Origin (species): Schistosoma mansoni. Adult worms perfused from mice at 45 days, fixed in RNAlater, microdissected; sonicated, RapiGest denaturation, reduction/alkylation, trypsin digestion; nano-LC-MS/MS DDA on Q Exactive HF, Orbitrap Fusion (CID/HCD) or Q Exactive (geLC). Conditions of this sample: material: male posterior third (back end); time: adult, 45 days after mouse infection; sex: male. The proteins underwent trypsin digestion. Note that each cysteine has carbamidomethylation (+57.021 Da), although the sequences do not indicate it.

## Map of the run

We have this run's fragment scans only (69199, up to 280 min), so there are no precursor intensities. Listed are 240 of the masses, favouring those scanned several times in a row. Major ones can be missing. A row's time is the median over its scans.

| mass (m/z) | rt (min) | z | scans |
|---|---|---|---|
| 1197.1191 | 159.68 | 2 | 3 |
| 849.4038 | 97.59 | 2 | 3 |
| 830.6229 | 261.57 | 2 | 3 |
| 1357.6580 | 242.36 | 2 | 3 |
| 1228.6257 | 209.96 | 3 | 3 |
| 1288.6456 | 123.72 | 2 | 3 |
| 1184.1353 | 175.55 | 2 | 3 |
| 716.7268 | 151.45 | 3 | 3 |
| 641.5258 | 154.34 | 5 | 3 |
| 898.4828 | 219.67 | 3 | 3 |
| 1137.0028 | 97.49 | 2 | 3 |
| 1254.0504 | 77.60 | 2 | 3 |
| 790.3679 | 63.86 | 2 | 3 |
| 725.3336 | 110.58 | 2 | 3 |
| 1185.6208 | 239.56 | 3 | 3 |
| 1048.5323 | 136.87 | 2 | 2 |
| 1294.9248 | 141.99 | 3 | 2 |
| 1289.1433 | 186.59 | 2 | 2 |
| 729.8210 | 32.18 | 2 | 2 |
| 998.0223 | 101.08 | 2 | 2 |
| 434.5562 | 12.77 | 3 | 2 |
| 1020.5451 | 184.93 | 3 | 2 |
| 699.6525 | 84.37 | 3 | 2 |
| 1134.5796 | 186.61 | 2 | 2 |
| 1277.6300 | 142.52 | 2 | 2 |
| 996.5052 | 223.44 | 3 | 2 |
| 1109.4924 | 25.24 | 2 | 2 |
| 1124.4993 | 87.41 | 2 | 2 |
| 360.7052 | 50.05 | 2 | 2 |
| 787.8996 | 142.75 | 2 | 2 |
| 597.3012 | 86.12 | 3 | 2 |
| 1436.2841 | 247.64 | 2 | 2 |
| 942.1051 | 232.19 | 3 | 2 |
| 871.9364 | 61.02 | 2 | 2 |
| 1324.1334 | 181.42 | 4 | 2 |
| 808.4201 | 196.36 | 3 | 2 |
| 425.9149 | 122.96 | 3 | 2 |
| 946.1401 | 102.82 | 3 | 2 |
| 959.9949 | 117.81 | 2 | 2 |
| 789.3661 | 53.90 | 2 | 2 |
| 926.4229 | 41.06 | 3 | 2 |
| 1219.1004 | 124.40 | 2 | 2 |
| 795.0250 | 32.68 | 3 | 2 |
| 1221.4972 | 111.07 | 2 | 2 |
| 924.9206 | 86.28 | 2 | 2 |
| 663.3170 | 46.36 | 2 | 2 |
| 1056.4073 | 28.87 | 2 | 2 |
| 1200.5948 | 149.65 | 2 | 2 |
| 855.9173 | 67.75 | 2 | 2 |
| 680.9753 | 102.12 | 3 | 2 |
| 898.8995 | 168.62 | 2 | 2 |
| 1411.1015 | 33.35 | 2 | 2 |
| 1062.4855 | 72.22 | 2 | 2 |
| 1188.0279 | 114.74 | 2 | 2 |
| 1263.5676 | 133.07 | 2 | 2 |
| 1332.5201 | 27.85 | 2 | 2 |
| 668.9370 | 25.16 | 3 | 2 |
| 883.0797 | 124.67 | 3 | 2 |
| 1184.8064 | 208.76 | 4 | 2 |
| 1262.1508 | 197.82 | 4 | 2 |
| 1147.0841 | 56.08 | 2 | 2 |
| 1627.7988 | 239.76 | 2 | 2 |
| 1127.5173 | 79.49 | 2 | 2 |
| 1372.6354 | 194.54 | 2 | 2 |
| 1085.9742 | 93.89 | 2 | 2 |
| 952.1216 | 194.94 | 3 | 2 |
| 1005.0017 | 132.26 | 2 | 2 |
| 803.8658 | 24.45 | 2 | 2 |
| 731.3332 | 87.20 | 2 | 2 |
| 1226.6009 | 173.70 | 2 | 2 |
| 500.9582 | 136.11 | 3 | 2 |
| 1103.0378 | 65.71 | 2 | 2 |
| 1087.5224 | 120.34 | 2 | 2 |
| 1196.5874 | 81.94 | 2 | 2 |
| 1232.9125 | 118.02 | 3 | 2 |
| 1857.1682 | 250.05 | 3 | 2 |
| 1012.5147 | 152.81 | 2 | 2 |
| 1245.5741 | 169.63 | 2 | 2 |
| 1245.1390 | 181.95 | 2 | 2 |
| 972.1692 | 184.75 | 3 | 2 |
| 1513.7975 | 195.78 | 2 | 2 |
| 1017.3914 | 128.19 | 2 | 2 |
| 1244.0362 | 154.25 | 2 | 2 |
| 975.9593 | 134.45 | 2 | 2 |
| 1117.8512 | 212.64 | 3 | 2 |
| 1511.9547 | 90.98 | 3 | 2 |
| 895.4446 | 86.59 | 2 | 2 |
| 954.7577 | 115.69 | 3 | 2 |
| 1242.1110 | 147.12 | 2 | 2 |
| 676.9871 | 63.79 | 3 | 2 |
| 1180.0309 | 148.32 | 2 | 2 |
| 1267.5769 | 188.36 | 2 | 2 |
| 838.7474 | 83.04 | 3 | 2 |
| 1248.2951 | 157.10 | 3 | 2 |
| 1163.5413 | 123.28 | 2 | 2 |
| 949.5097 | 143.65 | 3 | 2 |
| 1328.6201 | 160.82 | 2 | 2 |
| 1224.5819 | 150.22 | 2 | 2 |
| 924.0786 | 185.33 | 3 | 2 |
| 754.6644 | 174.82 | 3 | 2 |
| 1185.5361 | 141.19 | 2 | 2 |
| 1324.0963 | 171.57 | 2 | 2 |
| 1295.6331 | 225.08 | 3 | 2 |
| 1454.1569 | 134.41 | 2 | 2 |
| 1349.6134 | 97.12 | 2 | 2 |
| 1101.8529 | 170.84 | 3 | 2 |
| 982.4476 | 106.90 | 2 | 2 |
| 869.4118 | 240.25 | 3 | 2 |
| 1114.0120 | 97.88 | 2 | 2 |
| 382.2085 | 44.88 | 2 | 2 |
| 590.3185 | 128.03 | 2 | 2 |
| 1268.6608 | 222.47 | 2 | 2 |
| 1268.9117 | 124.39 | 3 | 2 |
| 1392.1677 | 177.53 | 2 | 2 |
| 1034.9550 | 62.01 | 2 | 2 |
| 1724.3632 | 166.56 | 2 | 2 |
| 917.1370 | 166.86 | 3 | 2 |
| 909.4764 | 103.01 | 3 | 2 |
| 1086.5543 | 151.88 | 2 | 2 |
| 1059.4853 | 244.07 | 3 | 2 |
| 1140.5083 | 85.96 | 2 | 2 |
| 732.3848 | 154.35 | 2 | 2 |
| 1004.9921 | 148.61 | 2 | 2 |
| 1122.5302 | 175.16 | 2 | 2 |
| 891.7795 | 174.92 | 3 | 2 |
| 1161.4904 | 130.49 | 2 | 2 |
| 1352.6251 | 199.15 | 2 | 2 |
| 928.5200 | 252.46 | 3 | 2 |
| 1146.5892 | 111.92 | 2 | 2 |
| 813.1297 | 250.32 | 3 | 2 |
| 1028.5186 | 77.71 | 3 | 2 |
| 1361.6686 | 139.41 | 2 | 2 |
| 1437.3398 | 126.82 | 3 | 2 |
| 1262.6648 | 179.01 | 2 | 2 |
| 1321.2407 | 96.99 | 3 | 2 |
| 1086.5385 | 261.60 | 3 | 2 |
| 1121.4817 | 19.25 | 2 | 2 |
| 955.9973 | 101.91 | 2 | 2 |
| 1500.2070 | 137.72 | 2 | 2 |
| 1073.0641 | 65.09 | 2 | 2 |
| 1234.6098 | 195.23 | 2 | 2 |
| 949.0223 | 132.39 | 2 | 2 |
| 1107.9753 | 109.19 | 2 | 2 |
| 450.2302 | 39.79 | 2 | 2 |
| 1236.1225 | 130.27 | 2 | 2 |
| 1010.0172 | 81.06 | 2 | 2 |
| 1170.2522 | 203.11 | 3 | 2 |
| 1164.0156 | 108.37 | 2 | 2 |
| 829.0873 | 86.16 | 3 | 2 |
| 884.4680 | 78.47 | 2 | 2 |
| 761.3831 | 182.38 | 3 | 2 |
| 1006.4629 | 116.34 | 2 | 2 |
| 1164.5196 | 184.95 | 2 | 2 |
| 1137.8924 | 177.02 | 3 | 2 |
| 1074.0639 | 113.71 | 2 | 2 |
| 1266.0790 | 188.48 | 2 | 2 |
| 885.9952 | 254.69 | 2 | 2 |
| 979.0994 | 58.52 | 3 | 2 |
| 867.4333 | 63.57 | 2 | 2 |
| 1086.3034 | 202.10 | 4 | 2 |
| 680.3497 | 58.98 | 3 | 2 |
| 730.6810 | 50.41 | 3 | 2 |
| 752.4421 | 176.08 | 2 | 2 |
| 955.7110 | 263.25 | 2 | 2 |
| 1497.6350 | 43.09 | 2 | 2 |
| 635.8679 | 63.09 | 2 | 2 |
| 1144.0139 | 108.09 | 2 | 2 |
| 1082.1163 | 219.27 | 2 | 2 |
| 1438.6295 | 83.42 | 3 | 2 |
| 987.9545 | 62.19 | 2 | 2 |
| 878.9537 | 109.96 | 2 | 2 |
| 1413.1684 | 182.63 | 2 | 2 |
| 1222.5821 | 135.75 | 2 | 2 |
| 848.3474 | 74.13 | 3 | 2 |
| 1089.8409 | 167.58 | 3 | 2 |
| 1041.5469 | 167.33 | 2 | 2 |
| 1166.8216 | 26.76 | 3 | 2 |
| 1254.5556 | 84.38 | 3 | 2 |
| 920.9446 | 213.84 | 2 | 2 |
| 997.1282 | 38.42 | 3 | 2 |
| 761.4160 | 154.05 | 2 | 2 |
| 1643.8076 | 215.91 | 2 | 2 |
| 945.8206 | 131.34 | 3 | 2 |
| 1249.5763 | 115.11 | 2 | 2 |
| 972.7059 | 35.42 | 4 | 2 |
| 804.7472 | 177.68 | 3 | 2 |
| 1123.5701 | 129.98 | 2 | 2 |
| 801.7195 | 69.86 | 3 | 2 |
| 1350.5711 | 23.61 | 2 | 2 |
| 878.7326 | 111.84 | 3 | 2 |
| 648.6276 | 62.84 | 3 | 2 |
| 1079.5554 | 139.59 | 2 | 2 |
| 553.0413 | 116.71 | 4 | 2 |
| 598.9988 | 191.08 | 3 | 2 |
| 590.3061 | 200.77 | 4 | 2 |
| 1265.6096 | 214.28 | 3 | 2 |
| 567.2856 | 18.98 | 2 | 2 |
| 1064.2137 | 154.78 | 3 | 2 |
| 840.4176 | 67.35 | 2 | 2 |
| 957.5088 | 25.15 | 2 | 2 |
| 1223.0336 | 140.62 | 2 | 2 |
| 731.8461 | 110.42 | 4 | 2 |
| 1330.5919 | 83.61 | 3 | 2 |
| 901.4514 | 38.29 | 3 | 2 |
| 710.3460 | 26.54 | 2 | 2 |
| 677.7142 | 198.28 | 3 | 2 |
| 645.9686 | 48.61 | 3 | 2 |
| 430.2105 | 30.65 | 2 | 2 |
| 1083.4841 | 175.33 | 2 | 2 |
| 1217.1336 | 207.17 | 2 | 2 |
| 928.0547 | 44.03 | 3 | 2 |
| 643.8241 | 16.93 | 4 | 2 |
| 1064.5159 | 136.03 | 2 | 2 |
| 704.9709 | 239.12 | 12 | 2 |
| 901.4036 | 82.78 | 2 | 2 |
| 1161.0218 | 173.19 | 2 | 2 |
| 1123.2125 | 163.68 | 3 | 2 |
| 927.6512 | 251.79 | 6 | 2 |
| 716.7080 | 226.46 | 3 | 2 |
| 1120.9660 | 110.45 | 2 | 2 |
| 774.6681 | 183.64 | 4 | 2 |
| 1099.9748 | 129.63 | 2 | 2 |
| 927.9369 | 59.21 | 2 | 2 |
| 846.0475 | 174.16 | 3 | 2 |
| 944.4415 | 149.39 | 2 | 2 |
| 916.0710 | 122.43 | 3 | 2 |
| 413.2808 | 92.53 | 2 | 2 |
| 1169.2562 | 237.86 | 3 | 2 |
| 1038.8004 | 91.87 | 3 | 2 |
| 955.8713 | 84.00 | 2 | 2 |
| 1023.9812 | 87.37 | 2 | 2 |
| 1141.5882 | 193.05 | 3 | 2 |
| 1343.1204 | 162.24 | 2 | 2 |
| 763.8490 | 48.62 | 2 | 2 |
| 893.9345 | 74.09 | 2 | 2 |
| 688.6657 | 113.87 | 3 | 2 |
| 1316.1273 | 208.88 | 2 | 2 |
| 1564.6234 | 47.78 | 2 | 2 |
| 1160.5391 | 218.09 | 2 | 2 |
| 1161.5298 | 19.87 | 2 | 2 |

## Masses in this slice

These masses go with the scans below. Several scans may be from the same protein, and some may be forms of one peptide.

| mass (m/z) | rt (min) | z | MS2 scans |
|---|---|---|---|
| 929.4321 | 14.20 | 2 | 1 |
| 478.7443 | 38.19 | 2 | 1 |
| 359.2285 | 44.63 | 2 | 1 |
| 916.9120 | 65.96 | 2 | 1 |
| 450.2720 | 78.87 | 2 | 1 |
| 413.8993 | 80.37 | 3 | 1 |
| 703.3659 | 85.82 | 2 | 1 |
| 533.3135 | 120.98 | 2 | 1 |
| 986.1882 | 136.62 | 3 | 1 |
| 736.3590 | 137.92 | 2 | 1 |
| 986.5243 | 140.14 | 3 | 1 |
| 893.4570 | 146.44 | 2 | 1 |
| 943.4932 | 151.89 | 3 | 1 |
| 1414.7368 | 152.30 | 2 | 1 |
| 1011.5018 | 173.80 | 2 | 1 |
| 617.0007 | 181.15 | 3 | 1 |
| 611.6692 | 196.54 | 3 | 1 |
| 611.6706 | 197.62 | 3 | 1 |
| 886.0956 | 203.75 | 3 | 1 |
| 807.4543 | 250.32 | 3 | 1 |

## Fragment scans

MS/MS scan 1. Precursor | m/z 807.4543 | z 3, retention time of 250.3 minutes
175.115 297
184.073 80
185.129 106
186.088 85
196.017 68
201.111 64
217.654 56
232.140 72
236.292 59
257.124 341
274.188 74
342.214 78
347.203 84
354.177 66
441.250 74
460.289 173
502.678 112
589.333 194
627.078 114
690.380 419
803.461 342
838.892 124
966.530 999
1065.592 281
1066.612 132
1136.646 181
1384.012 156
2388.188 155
Fragment assignments:
* 185.129 = internal AI
* 186.088 = b3
* 257.124 = b4
* 347.203 = y3
* 441.250 = b6
* 460.289 = y4
* 589.333 = y5
* 690.380 = y6
* 803.461 = y7
* 966.530 = y8
* 1065.592 = y9
* 1136.646 = y10
Possible peptides: {"GAGAIAAAVFSAIALAVYITELATR": "strong"}
From: Putative marvel-containing potential lipid raft-associated protein (G4VKT0)

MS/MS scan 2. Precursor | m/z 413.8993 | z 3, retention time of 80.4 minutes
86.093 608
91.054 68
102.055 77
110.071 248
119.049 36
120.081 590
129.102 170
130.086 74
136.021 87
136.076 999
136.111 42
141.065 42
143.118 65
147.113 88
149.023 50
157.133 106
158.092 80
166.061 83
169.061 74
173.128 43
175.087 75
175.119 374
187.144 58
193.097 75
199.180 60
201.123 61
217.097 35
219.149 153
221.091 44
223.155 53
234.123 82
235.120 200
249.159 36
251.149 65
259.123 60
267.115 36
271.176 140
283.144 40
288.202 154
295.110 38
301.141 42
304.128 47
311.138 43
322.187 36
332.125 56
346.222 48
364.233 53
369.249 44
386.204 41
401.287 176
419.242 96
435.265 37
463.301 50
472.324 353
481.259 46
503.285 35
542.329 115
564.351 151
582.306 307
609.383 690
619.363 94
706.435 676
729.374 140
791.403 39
Fragment assignments:
* 110.071 = immonium H
* 158.092 = y1-NH3
* 175.119 = y1
* 187.144 = a2
* 271.176 = y2-NH3
* 288.202 = y2
* 401.287 = y3
Possible peptides: {"TIMQHIDLLR": "moderate"}
From: Putative voltage-gated potassium channel (A0A3Q0KPE3), if the peptide is right

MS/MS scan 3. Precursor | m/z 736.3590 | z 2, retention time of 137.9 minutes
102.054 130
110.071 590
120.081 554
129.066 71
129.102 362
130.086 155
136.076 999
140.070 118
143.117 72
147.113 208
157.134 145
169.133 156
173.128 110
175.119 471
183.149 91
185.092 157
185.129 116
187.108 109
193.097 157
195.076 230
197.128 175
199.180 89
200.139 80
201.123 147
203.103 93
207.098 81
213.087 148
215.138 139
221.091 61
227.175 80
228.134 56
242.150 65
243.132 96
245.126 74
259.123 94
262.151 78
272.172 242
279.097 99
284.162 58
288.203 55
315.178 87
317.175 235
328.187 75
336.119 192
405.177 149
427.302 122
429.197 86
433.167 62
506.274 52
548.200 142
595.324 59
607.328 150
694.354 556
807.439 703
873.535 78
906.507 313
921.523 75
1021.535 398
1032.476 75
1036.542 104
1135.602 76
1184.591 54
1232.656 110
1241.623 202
Fragment assignments:
* 102.054 = a1
* 136.076 = immonium Y
* 173.128 = internal LS-CO
* 175.119 = y1
* 193.097 = internal GY-CO
* 201.123 = internal LS
* 203.103 = a2
* 213.087 = b2-H2O
* 221.091 = internal GY
* 245.126 = y2-NH3
* 262.151 = y2
* 279.097 = internal YD
* 328.187 = internal DVL
* 336.119 = internal GYD
* 433.167 = b4-H2O
* 506.274 = y4
* 548.200 = b5-H2O
* 607.328 = y5
* 694.354 = y6
* 807.439 = y7
* 906.507 = y8
* 1021.535 = y9
* 1184.591 = y10
* 1241.623 = y11
Possible peptides: {"ETGYDVLSTMISR": "very strong"}
From: HEAT repeat protein (G4LVD2)

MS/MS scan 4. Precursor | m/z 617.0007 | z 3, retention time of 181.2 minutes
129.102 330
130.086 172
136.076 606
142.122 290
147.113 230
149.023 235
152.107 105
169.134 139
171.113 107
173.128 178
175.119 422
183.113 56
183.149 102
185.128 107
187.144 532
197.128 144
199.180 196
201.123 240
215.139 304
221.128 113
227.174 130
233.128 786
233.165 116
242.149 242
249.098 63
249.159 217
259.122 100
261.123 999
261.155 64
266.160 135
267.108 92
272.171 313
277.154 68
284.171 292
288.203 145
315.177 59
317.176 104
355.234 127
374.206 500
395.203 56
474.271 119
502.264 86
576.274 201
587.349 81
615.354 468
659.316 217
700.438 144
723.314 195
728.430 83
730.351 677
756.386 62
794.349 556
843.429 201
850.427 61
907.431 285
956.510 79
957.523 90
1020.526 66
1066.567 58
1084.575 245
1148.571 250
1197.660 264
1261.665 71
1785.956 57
Fragment assignments:
* 129.102 = y1-H2O
* 130.086 = y1-NH3
* 136.076 = immonium Y
* 147.113 = y1
* 187.144 = a2
* 197.128 = b2-H2O
* 215.139 = b2
* 242.149 = internal LGA
* 266.160 = y2-H2O
* 284.171 = y2
* 355.234 = internal ILGA
* 374.206 = internal PYI
* 395.203 = y3-H2O
* 576.274 = y4
* 615.354 = internal PYILGA
* 659.316 = y5-CH4SO
* 723.314 = y5
* 730.351 = y6-CH4SO
* 794.349 = y6
* 843.429 = y7-CH4SO
* 907.431 = y7
* 1020.526 = y8
* 1084.575 = y10-CH4SO
* 1148.571 = y10
* 1197.660 = y11-CH4SO
* 1261.665 = y11
Possible peptides: {"LTPYILGALIAM(ox)YEHK": "very strong"}
From: Glucose-6-phosphate isomerase (G4VPH5)

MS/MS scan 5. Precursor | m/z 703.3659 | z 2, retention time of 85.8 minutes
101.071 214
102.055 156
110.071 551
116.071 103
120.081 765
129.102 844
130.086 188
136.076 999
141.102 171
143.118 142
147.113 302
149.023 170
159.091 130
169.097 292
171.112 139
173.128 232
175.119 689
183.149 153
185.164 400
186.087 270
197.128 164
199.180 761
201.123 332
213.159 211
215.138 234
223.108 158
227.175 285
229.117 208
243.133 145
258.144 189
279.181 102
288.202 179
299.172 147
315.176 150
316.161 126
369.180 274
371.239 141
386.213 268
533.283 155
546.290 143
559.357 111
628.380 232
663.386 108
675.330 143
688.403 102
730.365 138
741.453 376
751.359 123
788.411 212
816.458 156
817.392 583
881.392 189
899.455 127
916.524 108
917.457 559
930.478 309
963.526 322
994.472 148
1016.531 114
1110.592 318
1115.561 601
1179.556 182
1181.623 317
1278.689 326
Fragment assignments:
* 101.071 = immonium Q
* 120.081 = immonium F
* 175.119 = y1
* 199.180 = a2
* 227.175 = b2
* 299.172 = internal IGQ
* 386.213 = y3
* 533.283 = y4
* 730.365 = y6-CH4SO
* 817.392 = y7-CH4SO
* 881.392 = y7
* 930.478 = y8-CH4SO
* 994.472 = y8
* 1115.561 = y10-CH4SO
* 1179.556 = y10
Possible peptides: {"LIGQISNM(ox)FPNR": "very strong"}
From: HEAT repeat protein (G4LVD2)

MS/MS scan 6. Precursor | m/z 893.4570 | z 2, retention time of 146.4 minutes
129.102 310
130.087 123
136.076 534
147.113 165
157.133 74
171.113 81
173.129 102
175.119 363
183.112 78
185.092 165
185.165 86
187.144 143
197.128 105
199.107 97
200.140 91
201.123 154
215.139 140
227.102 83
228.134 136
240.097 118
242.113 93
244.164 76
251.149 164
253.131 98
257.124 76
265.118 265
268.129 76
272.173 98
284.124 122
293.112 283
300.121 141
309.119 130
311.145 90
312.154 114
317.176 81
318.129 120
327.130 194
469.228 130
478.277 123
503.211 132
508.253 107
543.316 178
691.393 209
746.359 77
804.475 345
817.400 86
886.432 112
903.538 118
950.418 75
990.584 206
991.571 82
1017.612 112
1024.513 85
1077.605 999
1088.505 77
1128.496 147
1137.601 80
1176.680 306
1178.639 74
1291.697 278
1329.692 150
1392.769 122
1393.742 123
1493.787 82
Fragment assignments:
* 136.076 = immonium Y
* 175.119 = y1
* 200.140 = internal IN-CO
* 228.134 = internal IN
* 265.118 = a2
* 293.112 = b2
* 300.121 = internal TTD-H2O
* 318.129 = internal TTD
* 478.277 = y4
* 691.393 = y6
* 804.475 = y7
* 903.538 = y8
* 990.584 = y9
* 1077.605 = y10
* 1176.680 = y11
* 1291.697 = y12
* 1392.769 = y13
* 1493.787 = y14
Possible peptides: {"YETTDVSSVINVGFVR": "very strong"}
From: Putative marvel-containing potential lipid raft-associated protein (G4VKT0)

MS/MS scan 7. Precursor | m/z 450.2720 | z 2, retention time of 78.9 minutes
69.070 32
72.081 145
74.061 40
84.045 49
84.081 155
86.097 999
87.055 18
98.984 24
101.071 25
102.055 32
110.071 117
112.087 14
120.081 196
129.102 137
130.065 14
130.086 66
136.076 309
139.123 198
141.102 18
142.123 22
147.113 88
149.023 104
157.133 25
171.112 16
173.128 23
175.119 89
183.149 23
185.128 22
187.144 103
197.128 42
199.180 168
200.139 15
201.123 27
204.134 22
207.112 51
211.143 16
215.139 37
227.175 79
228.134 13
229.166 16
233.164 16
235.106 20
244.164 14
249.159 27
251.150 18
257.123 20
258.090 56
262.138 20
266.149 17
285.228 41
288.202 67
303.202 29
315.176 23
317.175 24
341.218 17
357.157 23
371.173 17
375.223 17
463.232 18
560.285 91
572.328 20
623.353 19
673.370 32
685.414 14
Fragment assignments:
* 72.081 = immonium V
* 84.081 = immonium K-NH3
* 86.097 = immonium L/I
* 129.102 = y1-H2O
* 130.086 = y1-NH3
* 147.113 = y1
* 183.149 = internal LP-CO
* 199.180 = a2
* 204.134 = y2
* 211.143 = internal LP
* 227.175 = b2
* 258.090 = internal PC
* 303.202 = y3
* 357.157 = internal PCV
* 371.173 = internal LPC
* 463.232 = y4
* 560.285 = y5
* 673.370 = y6
Possible peptides: {"LLLPCVGK": "very strong"}
From: HEAT repeat protein (G4LVD2)

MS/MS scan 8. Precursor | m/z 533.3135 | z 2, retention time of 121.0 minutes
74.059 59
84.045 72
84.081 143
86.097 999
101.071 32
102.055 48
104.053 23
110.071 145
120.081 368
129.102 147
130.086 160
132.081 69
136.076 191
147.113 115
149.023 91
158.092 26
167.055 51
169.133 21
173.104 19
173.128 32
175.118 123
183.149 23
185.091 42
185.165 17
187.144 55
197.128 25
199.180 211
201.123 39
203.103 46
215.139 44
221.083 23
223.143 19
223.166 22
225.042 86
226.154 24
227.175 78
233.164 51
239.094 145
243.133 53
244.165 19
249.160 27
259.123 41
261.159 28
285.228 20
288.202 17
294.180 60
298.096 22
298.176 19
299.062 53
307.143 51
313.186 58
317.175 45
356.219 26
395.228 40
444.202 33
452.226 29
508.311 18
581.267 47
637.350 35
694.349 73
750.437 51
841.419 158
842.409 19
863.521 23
Fragment assignments:
* 74.059 = a1
* 84.045 = immonium E-H2O
* 84.081 = immonium K-NH3
* 86.097 = immonium L/I
* 102.055 = immonium E
* 120.081 = immonium F
* 129.102 = y1-H2O
* 130.086 = y1-NH3
* 147.113 = y1
* 185.091 = b2-H2O
* 187.144 = internal TI-CO
* 197.128 = internal TI-H2O
* 199.180 = internal IL-CO
* 203.103 = b2
* 215.139 = internal TI
* 227.175 = internal IL
* 243.133 = internal LE
* 294.180 = y2
* 298.176 = b3-H2O
* 356.219 = internal ILE
* 395.228 = y3
* 508.311 = y4
* 637.350 = y5
* 750.437 = y6
* 863.521 = y7
Possible peptides: {"TTILELTFK": "very strong"}
From: HEAT repeat protein (G4LVD2)

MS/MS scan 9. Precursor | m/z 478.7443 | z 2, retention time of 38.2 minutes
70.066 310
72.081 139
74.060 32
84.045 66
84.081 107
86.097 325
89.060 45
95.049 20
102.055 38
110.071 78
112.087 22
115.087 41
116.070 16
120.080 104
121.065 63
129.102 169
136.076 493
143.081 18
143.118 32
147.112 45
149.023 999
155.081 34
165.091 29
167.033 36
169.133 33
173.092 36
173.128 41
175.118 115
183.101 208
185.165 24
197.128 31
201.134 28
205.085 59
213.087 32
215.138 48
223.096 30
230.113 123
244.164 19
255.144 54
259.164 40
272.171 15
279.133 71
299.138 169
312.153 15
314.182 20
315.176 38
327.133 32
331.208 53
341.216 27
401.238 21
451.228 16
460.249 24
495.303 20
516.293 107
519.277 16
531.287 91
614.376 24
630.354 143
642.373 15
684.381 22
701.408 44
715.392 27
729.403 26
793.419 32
Fragment assignments:
* 72.081 = immonium V
* 84.045 = immonium E-H2O
* 102.055 = immonium E
* 112.087 = immonium R-NH3
* 136.076 = immonium Y
* 175.118 = y1
* 299.138 = a2
* 314.182 = y3-NH3
* 327.133 = b2
* 331.208 = y3
* 460.249 = y4
* 531.287 = y5
* 630.354 = y6
* 793.419 = y7
Possible peptides: {"YYVAEGVR": "very strong"}
From: HEAT repeat protein (G4LVD2)

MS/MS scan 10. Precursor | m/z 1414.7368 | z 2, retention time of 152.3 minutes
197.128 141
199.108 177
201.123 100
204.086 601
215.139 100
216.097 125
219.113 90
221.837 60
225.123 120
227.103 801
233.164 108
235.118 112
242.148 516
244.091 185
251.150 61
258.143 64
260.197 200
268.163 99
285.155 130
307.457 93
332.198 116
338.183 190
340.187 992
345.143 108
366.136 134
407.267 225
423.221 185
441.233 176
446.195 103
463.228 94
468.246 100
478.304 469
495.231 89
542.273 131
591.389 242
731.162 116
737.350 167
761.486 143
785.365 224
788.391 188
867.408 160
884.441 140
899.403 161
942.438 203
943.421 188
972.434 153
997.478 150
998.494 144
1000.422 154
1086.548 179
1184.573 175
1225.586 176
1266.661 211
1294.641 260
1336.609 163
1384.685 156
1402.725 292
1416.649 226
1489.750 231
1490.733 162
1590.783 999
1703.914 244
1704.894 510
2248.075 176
Fragment assignments:
* 225.123 = b2-NH3
* 242.148 = b2
* 260.197 = y2
* 285.155 = internal NGL
* 332.198 = internal IAF
* 340.187 = internal PEL
* 345.143 = internal TNE
* 407.267 = y3
* 441.233 = internal PELT
* 468.246 = b4
* 478.304 = y4
* 591.389 = y5
* 761.486 = y7
* 1402.725 = y13
* 1489.750 = y14
* 1590.783 = y15
* 1703.914 = y16
Possible peptides: {"IQPELTTNEVITSHDSSTNGLIAFIK": "strong"}
From: Glucose-6-phosphate isomerase (G4VPH5)

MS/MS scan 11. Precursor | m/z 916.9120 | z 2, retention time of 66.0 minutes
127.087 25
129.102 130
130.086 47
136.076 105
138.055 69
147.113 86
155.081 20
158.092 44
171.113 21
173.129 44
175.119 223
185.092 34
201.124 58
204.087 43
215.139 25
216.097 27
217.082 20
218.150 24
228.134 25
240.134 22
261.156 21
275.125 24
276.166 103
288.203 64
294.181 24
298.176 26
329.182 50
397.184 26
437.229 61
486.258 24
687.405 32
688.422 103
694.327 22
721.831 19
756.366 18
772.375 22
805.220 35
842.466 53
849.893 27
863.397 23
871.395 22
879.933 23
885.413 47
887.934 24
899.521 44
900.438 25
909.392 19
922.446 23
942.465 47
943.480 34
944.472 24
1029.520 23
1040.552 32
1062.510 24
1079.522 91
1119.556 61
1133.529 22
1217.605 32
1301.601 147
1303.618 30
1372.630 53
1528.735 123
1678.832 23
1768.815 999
Fragment assignments:
* 136.076 = immonium Y
* 158.092 = y1-NH3
* 175.119 = y1
* 240.134 = internal APA
* 276.166 = y2
* 397.184 = b3-CH4SO
* 756.366 = y13-NH3²⁺
* 1301.601 = y11
* 1372.630 = y12
* 1528.735 = y13
Possible peptides: {"(ac)-M(ox)DRAPAAYETTYETR": "strong"}
From: Putative marvel-containing potential lipid raft-associated protein (G4VKT0)

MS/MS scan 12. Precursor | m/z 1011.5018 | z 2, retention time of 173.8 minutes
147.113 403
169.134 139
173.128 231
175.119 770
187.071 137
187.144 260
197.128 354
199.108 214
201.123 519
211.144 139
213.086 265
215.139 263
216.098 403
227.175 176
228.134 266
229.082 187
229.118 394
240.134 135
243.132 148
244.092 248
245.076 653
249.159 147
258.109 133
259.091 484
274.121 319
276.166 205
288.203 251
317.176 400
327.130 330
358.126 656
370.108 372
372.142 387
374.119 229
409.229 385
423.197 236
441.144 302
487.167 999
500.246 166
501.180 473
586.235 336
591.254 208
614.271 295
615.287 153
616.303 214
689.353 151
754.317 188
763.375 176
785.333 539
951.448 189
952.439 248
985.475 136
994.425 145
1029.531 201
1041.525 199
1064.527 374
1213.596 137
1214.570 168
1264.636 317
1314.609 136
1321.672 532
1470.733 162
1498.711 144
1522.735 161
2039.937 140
Fragment assignments:
* 175.119 = y1
* 187.071 = b2
* 258.109 = b3
* 276.166 = y2
* 616.303 = y5
* 763.375 = y6
* 951.448 = y8
* 1064.527 = y9
* 1264.636 = y11
* 1321.672 = y12
Possible peptides: {"DAACVALGSLISTFPNETR": "very strong"}
From: HEAT repeat protein (G4LVD2)

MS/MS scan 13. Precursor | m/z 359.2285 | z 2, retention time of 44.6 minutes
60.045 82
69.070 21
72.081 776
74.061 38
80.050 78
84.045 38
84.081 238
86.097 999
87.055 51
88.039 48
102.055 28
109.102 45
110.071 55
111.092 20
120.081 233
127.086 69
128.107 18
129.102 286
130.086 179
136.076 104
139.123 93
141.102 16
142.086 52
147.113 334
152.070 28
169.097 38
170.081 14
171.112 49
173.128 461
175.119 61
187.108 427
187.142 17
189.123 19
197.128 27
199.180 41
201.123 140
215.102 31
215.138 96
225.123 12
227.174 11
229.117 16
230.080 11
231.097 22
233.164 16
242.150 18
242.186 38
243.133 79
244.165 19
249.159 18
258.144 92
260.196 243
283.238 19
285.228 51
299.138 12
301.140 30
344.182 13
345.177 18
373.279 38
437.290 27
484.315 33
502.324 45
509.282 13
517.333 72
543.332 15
Fragment assignments:
* 60.045 = a1
* 84.081 = immonium K-NH3
* 86.097 = immonium L/I
* 129.102 = y1-H2O
* 130.086 = y1-NH3
* 147.113 = y1
* 171.112 = internal GI
* 173.128 = a2
* 199.180 = internal IL-CO
* 201.123 = b2
* 227.174 = internal IL
* 242.186 = y2-H2O
* 258.144 = internal LSG
* 260.196 = y2
* 345.177 = b4
* 373.279 = y3
* 517.333 = y5
Possible peptides: {"SLSGILK": "very weak"}
From: Putative marvel-containing potential lipid raft-associated protein (G4VKT0), if the peptide is right

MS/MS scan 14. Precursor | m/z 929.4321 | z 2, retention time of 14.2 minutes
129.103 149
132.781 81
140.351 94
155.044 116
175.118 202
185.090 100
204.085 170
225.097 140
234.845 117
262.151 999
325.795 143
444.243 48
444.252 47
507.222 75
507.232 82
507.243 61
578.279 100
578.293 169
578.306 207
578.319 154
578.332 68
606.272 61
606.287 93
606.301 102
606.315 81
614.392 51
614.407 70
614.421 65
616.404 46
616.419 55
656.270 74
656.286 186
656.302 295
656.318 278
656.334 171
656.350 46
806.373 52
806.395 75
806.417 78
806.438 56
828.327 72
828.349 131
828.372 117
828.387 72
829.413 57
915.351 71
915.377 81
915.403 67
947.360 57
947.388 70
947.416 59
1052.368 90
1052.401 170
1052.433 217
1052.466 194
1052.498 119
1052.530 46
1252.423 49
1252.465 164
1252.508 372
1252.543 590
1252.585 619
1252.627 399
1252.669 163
Fragment assignments:
* 175.118 = y1
* 262.151 = y2
* 507.232 = b6
* 578.306 = a7
* 606.301 = b7
* 656.318 = y6
* 806.417 = b9
* 828.349 = y8
* 915.403 = y9
* 1052.466 = y10
* 1252.585 = y12
Possible peptides: {"GPGASHVTVHSGDAAHDSR": "strong"}
From: HEAT repeat protein (G4LVD2)

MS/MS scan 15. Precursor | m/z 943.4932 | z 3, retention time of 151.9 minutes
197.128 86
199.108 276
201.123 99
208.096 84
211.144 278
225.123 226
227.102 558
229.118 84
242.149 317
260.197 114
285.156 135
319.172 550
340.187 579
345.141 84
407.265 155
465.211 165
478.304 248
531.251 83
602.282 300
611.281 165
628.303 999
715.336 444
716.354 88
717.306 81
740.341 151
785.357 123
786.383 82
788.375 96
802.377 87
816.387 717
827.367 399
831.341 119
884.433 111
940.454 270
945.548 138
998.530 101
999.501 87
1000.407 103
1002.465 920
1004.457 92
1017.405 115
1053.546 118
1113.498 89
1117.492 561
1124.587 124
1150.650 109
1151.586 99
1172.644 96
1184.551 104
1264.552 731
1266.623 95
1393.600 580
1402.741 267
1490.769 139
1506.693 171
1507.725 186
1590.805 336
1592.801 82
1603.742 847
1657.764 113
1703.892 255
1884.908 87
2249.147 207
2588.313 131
Same neutral mass as scan 10, in a different charge state and at about the same time. The peaks in common include scan 10's b2, y2, y3, y4, y13, y15 and y16.
Fragment assignments:
* 225.123 = b2-NH3
* 242.149 = b2
* 260.197 = y2
* 407.265 = y3
* 478.304 = y4
* 1124.587 = y21²⁺
* 1150.650 = y11
* 1402.741 = y13
* 1590.805 = y15
* 1703.892 = y16
Possible peptides: {"IQPELTTNEVITSHDSSTNGLIAFIK": "strong"}
From: Glucose-6-phosphate isomerase (G4VPH5)

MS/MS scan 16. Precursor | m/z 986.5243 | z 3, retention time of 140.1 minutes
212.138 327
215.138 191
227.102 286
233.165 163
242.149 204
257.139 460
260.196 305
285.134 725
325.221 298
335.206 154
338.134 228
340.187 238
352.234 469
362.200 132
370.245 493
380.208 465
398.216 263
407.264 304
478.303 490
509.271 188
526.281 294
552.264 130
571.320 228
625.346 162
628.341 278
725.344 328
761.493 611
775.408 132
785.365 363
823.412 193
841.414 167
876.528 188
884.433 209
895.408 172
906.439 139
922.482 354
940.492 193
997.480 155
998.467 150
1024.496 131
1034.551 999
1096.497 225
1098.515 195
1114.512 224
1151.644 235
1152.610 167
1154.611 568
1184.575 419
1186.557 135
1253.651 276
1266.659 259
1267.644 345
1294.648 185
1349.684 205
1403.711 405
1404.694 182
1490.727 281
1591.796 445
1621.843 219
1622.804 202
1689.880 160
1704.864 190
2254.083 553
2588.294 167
Relative to scan 10, the neutral mass is about 129.09 Da heavier. The peaks in common include that scan's y2, y3, y4 and y7.
Fragment assignments:
* 260.196 = y2
* 340.187 = internal PEL
* 352.234 = b3-H2O
* 370.245 = b3
* 407.264 = y3
* 478.303 = y4
* 761.493 = y7
* 876.528 = y8
* 1151.644 = y11
* 1154.611 = b10
* 1253.651 = b11
* 1266.659 = y12
* 1267.644 = b24-NH3²⁺
* 1294.648 = y24²⁺
* 1349.684 = b25²⁺
* 1403.711 = y13
* 1490.727 = y14
* 1591.796 = y15
* 1704.864 = y16
* 2254.083 = b21
* 2588.294 = y24
Possible peptides: {"KIQPELTTNEVITSHDSSTN(deam)GLIAFIK": "very strong"}
From: Glucose-6-phosphate isomerase (G4VPH5)

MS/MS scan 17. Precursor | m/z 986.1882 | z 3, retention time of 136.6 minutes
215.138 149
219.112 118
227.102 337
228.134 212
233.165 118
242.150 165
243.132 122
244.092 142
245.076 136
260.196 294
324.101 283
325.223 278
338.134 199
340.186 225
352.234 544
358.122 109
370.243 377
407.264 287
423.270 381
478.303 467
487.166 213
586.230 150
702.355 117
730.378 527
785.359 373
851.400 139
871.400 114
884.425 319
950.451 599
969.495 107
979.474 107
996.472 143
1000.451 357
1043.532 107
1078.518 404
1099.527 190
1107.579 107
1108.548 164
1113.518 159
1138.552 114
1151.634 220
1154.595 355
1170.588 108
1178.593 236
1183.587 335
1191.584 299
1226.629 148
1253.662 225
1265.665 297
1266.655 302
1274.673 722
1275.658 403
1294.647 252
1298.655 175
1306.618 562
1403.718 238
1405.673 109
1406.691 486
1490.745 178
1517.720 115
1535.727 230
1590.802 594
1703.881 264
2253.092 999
Compared with scan 16, the neutral mass is about 1.01 Da lighter. Shared peaks include scan 16's b3, b10, b11, y2, y3 and y4. Shifted by that mass: that scan's b21 to 2253.092, y12 to 1265.665, y15 to 1590.802, y16 to 1703.881.
Fragment assignments:
* 260.196 = y2
* 340.186 = internal PEL
* 352.234 = b3-H2O
* 370.243 = b3
* 407.264 = y3
* 478.303 = y4
* 1154.595 = b10
* 1183.587 = b22²⁺
* 1253.662 = b11
* 1265.665 = y12
* 1266.655 = b24-H2O²⁺
* 1275.658 = b24²⁺
* 1590.802 = y15
* 1703.881 = y16
* 2253.092 = b21
Possible peptides: {"KIQPELTTNEVITSHDSSTNGLIAFIK": "strong"}
From: Glucose-6-phosphate isomerase (G4VPH5)

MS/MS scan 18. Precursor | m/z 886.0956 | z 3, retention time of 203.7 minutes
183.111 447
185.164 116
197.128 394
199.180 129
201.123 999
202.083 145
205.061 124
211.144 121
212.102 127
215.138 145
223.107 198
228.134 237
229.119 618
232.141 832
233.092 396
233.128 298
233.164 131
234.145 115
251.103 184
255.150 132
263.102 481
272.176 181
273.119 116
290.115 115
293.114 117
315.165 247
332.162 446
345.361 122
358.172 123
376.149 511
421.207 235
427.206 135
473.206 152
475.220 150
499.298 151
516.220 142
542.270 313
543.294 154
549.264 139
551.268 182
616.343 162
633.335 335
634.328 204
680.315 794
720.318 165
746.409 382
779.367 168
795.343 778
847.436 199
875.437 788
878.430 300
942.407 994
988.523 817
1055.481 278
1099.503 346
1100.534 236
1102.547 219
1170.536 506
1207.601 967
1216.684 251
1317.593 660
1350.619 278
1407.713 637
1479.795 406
Fragment assignments: nothing assigned
Possible peptides: no reliable match

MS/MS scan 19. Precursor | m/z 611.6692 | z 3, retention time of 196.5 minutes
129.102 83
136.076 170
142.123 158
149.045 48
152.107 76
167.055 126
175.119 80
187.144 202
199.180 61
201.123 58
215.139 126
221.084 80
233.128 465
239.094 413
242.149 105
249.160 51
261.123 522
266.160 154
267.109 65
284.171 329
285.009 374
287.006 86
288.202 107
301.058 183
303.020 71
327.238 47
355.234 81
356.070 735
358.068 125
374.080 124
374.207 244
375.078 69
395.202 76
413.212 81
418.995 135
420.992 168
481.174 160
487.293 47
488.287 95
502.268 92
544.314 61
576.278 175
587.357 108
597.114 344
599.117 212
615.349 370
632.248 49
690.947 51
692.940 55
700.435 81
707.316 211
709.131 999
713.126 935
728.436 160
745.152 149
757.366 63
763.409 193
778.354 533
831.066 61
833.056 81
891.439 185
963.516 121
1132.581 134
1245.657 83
Compared with scan 4, the neutral mass is about 15.99 Da lighter. Shared peaks include scan 4's b2, y2 and y4. Shifted by that mass: scan 4's y5 to 707.316, y6 to 778.354, y7 to 891.439, y10 to 1132.581, y11 to 1245.657.
Fragment assignments:
* 129.102 = y1-H2O
* 136.076 = immonium Y
* 187.144 = a2
* 215.139 = b2
* 266.160 = y2-H2O
* 284.171 = y2
* 395.202 = y3-H2O
* 413.212 = y3
* 576.278 = y4
* 707.316 = y5
* 778.354 = y6
* 891.439 = y7
* 1132.581 = y10
* 1245.657 = y11
Possible peptides: {"LTPYILGALIAMYEHK": "very strong"}
From: Glucose-6-phosphate isomerase (G4VPH5)

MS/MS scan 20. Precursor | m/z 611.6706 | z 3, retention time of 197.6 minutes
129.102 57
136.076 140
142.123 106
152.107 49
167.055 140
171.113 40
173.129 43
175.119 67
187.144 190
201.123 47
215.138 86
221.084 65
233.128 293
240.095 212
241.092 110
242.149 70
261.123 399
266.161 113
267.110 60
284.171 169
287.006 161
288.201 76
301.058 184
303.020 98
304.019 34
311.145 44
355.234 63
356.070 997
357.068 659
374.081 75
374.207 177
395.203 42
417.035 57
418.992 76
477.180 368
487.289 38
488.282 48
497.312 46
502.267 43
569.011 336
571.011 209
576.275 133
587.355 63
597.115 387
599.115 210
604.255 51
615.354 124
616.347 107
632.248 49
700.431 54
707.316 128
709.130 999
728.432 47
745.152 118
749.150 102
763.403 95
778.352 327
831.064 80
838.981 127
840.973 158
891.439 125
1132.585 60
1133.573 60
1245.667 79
The same precursor as scan 19. Shared peaks include that scan's b2, y2, y4, y5, y6, y7, y10 and y11.
Fragment assignments:
* 129.102 = y1-H2O
* 136.076 = immonium Y
* 187.144 = a2
* 215.138 = b2
* 266.161 = y2-H2O
* 284.171 = y2
* 395.203 = y3-H2O
* 576.275 = y4
* 707.316 = y5
* 778.352 = y6
* 891.439 = y7
* 1132.585 = y10
* 1245.667 = y11
Possible peptides: {"LTPYILGALIAMYEHK": "strong"}
From: Glucose-6-phosphate isomerase (G4VPH5)

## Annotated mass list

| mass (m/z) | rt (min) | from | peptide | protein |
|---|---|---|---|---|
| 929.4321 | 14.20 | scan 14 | GPGASHVTVHSGDAAHDSR | HEAT repeat protein (G4LVD2) |
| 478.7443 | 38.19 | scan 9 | YYVAEGVR | HEAT repeat protein (G4LVD2) |
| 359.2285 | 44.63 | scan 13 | SLSGILK (only a guess) | Putative marvel-containing potential lipid raft-associated protein (G4VKT0), if the peptide is right |
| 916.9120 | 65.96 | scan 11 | (ac)-M(ox)DRAPAAYETTYETR | Putative marvel-containing potential lipid raft-associated protein (G4VKT0) |
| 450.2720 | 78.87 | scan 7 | LLLPCVGK | HEAT repeat protein (G4LVD2) |
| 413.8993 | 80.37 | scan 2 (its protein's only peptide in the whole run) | TIMQHIDLLR (uncertain) | Putative voltage-gated potassium channel (A0A3Q0KPE3), if the peptide is right (rests on one peptide) |
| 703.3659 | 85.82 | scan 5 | LIGQISNM(ox)FPNR | HEAT repeat protein (G4LVD2) |
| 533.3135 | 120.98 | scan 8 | TTILELTFK | HEAT repeat protein (G4LVD2) |
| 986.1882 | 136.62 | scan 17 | KIQPELTTNEVITSHDSSTNGLIAFIK | Glucose-6-phosphate isomerase (G4VPH5) |
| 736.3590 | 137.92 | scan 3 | ETGYDVLSTMISR | HEAT repeat protein (G4LVD2) |
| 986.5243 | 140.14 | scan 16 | KIQPELTTNEVITSHDSSTN(deam)GLIAFIK | Glucose-6-phosphate isomerase (G4VPH5) |
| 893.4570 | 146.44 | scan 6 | YETTDVSSVINVGFVR | Putative marvel-containing potential lipid raft-associated protein (G4VKT0) |
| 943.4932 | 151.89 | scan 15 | IQPELTTNEVITSHDSSTNGLIAFIK | Glucose-6-phosphate isomerase (G4VPH5) |
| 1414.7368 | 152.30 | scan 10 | IQPELTTNEVITSHDSSTNGLIAFIK | Glucose-6-phosphate isomerase (G4VPH5) |
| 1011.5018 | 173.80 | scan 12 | DAACVALGSLISTFPNETR | HEAT repeat protein (G4LVD2) |
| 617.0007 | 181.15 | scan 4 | LTPYILGALIAM(ox)YEHK | Glucose-6-phosphate isomerase (G4VPH5) |
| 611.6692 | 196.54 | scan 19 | LTPYILGALIAMYEHK | Glucose-6-phosphate isomerase (G4VPH5) |
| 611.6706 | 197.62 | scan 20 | LTPYILGALIAMYEHK | Glucose-6-phosphate isomerase (G4VPH5) |
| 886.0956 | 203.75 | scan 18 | unlabelled | - |
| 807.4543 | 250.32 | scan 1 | GAGAIAAAVFSAIALAVYITELATR | Putative marvel-containing potential lipid raft-associated protein (G4VKT0) |

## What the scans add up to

- Scans 1, 6 and 11: 3 peptides of Putative marvel-containing potential lipid raft-associated protein (G4VKT0). These scans cover residues 1-31 and 126-150 of its 215 residues. Scan 13 may belong here too.
- Scans 3, 5, 7, 8, 9, 12 and 14: 7 peptides of HEAT repeat protein (G4LVD2). These scans cover residues 217-225, 236-248, 318-325, 385-392, 410-428, 505-523 and 569-580 of its 689 residues.
- Scans 4, 10, 15, 16, 17, 19 and 20: 3 peptides of Glucose-6-phosphate isomerase (G4VPH5). These scans cover residues 473-488 and 515-541 of its 545 residues.